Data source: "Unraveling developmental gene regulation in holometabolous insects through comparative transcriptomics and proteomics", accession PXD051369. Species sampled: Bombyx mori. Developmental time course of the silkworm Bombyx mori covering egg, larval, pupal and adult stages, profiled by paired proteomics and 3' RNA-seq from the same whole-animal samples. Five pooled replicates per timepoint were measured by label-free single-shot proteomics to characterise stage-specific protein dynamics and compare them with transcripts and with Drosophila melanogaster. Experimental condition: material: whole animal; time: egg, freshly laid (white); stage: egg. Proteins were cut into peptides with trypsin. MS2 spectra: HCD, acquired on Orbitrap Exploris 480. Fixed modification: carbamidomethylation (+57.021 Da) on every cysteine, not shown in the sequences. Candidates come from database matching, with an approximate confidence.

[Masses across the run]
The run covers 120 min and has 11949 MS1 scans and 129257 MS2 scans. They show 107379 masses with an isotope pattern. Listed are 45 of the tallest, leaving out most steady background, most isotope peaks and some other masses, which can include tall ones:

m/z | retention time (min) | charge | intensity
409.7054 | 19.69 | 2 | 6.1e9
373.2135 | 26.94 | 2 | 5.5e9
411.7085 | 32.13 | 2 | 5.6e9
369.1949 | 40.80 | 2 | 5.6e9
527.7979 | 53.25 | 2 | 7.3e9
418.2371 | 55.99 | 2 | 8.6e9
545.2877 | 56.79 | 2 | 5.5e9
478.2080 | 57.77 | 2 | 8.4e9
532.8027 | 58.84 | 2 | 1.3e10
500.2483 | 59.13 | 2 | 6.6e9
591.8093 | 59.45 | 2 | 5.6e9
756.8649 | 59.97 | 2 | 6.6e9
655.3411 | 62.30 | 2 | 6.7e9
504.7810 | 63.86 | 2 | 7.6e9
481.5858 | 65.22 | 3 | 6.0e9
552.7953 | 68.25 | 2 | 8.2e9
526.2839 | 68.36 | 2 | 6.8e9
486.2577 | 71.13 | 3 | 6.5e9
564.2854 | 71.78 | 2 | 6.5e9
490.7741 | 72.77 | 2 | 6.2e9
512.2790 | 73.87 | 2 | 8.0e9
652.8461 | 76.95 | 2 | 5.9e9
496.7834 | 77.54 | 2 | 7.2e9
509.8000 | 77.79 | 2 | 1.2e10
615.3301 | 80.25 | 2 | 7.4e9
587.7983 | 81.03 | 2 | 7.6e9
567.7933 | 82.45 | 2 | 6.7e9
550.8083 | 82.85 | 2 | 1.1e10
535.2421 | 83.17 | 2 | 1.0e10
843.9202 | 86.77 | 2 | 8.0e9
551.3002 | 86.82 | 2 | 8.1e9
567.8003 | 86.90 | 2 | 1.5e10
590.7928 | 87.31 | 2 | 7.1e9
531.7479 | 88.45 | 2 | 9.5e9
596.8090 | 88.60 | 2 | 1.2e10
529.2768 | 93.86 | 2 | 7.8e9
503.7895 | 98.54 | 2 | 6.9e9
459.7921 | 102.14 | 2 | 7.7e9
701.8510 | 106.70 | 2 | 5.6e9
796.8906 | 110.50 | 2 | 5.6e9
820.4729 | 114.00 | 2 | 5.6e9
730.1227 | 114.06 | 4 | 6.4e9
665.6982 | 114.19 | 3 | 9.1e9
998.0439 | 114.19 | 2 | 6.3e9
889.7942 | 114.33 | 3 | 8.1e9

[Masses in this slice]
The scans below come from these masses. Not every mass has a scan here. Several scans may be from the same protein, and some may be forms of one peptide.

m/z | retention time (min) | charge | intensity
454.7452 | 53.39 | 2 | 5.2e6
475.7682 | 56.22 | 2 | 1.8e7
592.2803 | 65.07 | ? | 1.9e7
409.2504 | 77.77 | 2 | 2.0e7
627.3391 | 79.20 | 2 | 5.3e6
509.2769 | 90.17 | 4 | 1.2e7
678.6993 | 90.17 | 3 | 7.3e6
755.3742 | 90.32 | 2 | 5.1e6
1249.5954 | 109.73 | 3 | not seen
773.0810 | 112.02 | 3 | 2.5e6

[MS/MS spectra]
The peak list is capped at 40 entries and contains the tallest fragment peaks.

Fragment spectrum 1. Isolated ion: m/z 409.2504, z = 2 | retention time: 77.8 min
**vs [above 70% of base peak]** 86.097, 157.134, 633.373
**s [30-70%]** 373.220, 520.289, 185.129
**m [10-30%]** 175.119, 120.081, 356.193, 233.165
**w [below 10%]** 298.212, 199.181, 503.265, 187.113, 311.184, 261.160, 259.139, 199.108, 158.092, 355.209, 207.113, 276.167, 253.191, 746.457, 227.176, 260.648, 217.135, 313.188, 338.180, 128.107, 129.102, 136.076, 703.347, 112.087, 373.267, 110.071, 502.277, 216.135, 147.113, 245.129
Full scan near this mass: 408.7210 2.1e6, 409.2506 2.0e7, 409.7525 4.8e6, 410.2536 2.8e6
Candidate: ALLFPTR, very strong, 99%
Source protein: Uncharacterized protein (A0A8R2HQE7)
Identified fragments: imm(L/I) at 86.097 | imm(R-NH3) at 112.087 | imm(F) at 120.081 | a2 at 157.134 | y1-NH3 at 158.092 | y1 at 175.119 | b2 at 185.129 | int PT at 199.108 | int LL-CO at 199.181 | int FP-CO at 217.135 | int LL at 227.176 | int LF-CO at 233.165 | int FP at 245.129 | y2-NH3 at 259.139 | y4 2+ at 260.648 | int LF at 261.160 | y2 at 276.167 | b3 at 298.212 | y3-H2O at 355.209 | y3-NH3 at 356.193 | y3 at 373.220 | y4-H2O at 502.277 | y4-NH3 at 503.265 | y4 at 520.289 | y5 at 633.373 | y6 at 746.457

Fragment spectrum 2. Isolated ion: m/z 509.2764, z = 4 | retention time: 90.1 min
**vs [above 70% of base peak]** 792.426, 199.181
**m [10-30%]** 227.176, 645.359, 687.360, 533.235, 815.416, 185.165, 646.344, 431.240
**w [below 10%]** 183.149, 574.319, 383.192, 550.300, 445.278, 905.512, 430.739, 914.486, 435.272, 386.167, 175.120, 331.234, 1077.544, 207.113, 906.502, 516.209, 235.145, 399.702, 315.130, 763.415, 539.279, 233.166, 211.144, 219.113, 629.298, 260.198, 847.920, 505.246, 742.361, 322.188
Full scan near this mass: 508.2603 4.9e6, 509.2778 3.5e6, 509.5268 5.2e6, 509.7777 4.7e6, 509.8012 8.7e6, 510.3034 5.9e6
Candidate: VLKPLGDSFYVQHDIFR, very strong, 99%
Source protein: NTF2-related export protein (A0A8R2AG28)
Identified fragments: y1 at 175.120 | a2 at 185.165 | b4-NH3 2+ at 211.144 | y2 at 322.188 | y6-NH3 2+ at 399.702 | y3 at 435.272 | y8 2+ at 539.279 | y4 at 550.300 | y5 at 687.360 | y12 2+ at 742.361 | y6 at 815.416 | y7 at 914.486 | y8 at 1077.544

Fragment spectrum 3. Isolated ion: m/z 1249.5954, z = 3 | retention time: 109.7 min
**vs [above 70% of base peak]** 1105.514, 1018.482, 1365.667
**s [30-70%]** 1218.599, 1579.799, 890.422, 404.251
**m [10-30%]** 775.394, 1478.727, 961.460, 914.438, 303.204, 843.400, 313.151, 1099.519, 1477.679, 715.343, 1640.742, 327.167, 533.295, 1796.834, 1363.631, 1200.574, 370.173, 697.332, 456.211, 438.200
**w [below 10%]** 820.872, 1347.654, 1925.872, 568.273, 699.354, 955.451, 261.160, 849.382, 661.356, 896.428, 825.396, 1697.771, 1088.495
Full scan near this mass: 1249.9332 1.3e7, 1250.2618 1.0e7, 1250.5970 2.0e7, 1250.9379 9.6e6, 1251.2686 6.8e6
Candidate: unidentified
A peptide near this m/z would explain some peaks: GSPAGPTFQAGQTYNYGVEGSVTIFLSGADNQETGVK, charge 3, m/z 1249.93; its peaks: y3 at 303.204 | b4 at 313.151 | b5 at 370.173 | y4 at 404.251 | y5 at 533.295 | b7 at 568.273 | y6 at 661.356 | b8 at 715.343 | y7 at 775.394 | b9 at 843.400 | y8 at 890.422 | b10 at 914.438 | y9 at 961.460 | y10 at 1018.482 | b12 at 1099.519 | y11 at 1105.514 | y12 at 1218.599 | b14 at 1363.631 | y13 at 1365.667 | b15 at 1477.679 | y15 at 1579.799 | b16 at 1640.742 | b18 at 1796.834 | b19 at 1925.872

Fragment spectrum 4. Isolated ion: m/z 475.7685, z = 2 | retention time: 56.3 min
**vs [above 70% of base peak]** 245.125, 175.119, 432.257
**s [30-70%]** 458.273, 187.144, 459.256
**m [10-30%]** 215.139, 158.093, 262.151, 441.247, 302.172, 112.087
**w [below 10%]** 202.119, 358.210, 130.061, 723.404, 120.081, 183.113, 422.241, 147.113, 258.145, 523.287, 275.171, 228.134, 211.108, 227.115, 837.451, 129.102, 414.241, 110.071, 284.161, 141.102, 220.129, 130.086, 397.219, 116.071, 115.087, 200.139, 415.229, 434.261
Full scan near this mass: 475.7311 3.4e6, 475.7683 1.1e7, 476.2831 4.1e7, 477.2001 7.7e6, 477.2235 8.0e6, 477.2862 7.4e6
Candidate: LNSLTFQK, strong, 90%
Source protein: NTF2-related export protein (A0A8R2AG28)
Identified fragments: imm(F) at 120.081 | y1-H2O at 129.102 | y1-NH3 at 130.086 | y1 at 147.113 | a2 at 200.139 | b2-NH3 at 211.108 | b2 at 228.134 | y2-NH3 at 258.145 | y4 2+ at 262.151 | y2 at 275.171 | y3 at 422.241 | y4 at 523.287 | y6 at 723.404 | y7 at 837.451

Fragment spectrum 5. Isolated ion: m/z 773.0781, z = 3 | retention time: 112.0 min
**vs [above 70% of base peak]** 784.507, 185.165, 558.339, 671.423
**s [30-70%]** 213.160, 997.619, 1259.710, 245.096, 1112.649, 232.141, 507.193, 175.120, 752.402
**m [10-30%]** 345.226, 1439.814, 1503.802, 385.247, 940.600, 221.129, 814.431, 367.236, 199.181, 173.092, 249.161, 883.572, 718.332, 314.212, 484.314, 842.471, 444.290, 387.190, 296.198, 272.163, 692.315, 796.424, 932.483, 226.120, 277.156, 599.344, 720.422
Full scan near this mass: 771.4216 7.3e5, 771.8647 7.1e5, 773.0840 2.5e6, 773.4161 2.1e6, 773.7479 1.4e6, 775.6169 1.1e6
Candidate: IVTAVDSQPM[+15.9949]FDGGVLINVLGR, very strong, 99%
Source protein: NTF2-related export protein (A0A8R2AG28)
Identified fragments: int TA at 173.092 | y1 at 175.120 | a2 at 185.165 | b2 at 213.160 | int QP at 226.120 | y2 at 232.141 | int PM[+15.9949] at 245.096 | int VTA at 272.163 | b3-H2O at 296.198 | b3 at 314.212 | y3 at 345.226 | b4-H2O at 367.236 | b4 at 385.247 | int TAVD at 387.190 | y4 at 444.290 | b5 at 484.314 | int PM[+15.9949]FD at 507.193 | y5 at 558.339 | b6 at 599.344 | y6 at 671.423 | y14 2+ at 752.402 | y7 at 784.507 | b8-H2O at 796.424 | b8 at 814.431 | y8 at 883.572 | y9 at 940.600 | y10 at 997.619 | y11 at 1112.649 | y12 at 1259.710 | y14-CH4SO at 1439.814 | y14 at 1503.802

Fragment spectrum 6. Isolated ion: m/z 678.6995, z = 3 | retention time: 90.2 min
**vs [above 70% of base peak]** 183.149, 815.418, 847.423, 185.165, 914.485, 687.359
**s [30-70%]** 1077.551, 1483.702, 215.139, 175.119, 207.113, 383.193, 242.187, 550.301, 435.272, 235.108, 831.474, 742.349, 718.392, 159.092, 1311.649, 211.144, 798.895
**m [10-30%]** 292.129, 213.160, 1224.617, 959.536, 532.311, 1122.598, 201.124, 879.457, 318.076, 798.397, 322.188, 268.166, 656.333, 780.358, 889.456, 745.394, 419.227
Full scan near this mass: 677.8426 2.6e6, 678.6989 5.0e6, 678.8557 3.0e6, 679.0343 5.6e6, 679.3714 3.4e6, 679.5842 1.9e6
Same neutral mass as scan 2, at another charge and at about the same time. Recurring here: scan 2's y2, y3, y4, y5, y6, y7, y8 and y12 2+.
Candidate: VLKPLGDSFYVQHDIFR, very strong, 99%
Source protein: NTF2-related export protein (A0A8R2AG28)
Identified fragments: y1 at 175.119 | a2 at 185.165 | int SF-CO at 207.113 | b4-NH3 2+ at 211.144 | b2 at 213.160 | int SF at 235.108 | int LK at 242.187 | int PLG at 268.166 | y2 at 322.188 | int PLGD at 383.193 | y3 at 435.272 | y4 at 550.301 | y10 2+ at 656.333 | y5 at 687.359 | y12 2+ at 742.349 | y6-NH3 at 798.397 | y13 2+ at 798.895 | y6 at 815.418 | y14 2+ at 847.423 | y7 at 914.485 | y8 at 1077.551 | y9 at 1224.617 | y10 at 1311.649 | y12 at 1483.702

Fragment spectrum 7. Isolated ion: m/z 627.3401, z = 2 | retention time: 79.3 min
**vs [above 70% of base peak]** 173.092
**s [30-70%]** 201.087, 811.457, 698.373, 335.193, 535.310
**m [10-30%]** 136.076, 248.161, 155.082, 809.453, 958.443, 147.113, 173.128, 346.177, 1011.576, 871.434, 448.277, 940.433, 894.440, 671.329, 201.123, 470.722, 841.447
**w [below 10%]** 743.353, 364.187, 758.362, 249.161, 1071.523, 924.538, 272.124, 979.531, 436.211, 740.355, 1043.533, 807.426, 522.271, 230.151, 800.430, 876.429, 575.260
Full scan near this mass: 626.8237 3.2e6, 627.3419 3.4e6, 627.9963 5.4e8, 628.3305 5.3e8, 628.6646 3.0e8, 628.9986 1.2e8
Candidate: TNNLYIVSTTK, moderate, 75%
Source protein: MHD domain-containing protein (A0A8R1WIT7), if the peptide is right
Identified fragments: imm(Y) at 136.076 | y1 at 147.113 | y2-H2O at 230.151 | y2 at 248.161 | y5 at 535.310 | b7-H2O at 800.430 | y7 at 811.457 | y8 at 924.538
Another precursor seems to contribute: AEAM[+15.9949]RPAQSILYSLSTK, charge 3, m/z 628.00; its peaks: b2 at 201.087 | b3 at 272.124 | y3 at 335.193 | y4 at 448.277 | b5 at 575.260 | y6 at 698.373 | b7 at 743.353 | b9 at 958.443 | y9 at 1011.576 | b10 at 1071.523

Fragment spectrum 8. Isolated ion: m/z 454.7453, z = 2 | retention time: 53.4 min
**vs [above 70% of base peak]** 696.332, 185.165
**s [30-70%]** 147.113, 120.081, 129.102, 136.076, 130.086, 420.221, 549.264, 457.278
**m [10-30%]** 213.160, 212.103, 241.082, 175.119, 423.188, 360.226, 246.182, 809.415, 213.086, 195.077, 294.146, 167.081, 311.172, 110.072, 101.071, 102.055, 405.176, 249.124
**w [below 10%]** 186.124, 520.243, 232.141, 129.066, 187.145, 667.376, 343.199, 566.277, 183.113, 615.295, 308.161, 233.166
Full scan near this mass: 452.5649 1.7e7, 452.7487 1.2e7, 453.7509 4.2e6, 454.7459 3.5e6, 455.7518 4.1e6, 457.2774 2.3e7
Candidate: VLFESTGR, very strong, 99%
Source protein: MHD domain-containing protein (A0A8R1WIT7)
Identified fragments: imm(E) at 102.055 | imm(F) at 120.081 | y1 at 175.119 | a2 at 185.165 | b2 at 213.160 | y2 at 232.141 | b3 at 360.226 | y4 at 420.221 | y5 at 549.264 | y6 at 696.332 | y7 at 809.415

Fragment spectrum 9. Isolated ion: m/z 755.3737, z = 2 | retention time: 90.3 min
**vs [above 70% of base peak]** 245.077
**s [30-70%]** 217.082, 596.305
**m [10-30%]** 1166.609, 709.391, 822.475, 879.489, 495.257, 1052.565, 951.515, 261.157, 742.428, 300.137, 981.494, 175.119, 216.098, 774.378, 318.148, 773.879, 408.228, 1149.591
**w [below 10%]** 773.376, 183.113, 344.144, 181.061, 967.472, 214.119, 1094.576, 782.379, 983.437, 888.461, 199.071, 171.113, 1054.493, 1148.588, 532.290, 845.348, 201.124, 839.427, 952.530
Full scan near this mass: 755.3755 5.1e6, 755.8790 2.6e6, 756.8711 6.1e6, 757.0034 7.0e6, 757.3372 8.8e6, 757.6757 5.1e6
Candidate: DEVNTELLTSFNK, very strong, 99%
Source protein: Uncharacterized protein (A0A8R2HQE7)
Identified fragments: int VN at 214.119 | int NT at 216.098 | a2 at 217.082 | b2 at 245.077 | y2 at 261.157 | b3 at 344.144 | y3 at 408.228 | y4 at 495.257 | y5 at 596.305 | y6 at 709.391 | y7 at 822.475 | y8 at 951.515 | y9 at 1052.565 | y10-H2O at 1148.588 | y10-NH3 at 1149.591 | y10 at 1166.609

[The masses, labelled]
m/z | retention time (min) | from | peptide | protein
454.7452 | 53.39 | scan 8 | VLFESTGR | MHD domain-containing protein (A0A8R1WIT7)
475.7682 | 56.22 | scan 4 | LNSLTFQK | NTF2-related export protein (A0A8R2AG28)
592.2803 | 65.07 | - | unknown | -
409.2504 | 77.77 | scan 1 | ALLFPTR | Uncharacterized protein (A0A8R2HQE7)
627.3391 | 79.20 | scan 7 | TNNLYIVSTTK (uncertain) | MHD domain-containing protein (A0A8R1WIT7), if the peptide is right
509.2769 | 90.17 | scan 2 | VLKPLGDSFYVQHDIFR | NTF2-related export protein (A0A8R2AG28)
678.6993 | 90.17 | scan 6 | VLKPLGDSFYVQHDIFR | NTF2-related export protein (A0A8R2AG28)
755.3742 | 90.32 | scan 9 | DEVNTELLTSFNK | Uncharacterized protein (A0A8R2HQE7)
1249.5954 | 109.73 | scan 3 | unknown | -
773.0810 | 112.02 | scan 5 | IVTAVDSQPM[+15.9949]FDGGVLINVLGR | NTF2-related export protein (A0A8R2AG28)

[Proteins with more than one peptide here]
- Scans 1 and 9: 2 peptides of Uncharacterized protein (A0A8R2HQE7). These scans cover residues 34-46 and 60-66 of its 623 residues.
- Scans 2, 4, 5 and 6: 3 peptides of NTF2-related export protein (A0A8R2AG28). These scans cover residues 59-66, 70-91 and 107-123 of its 130 residues.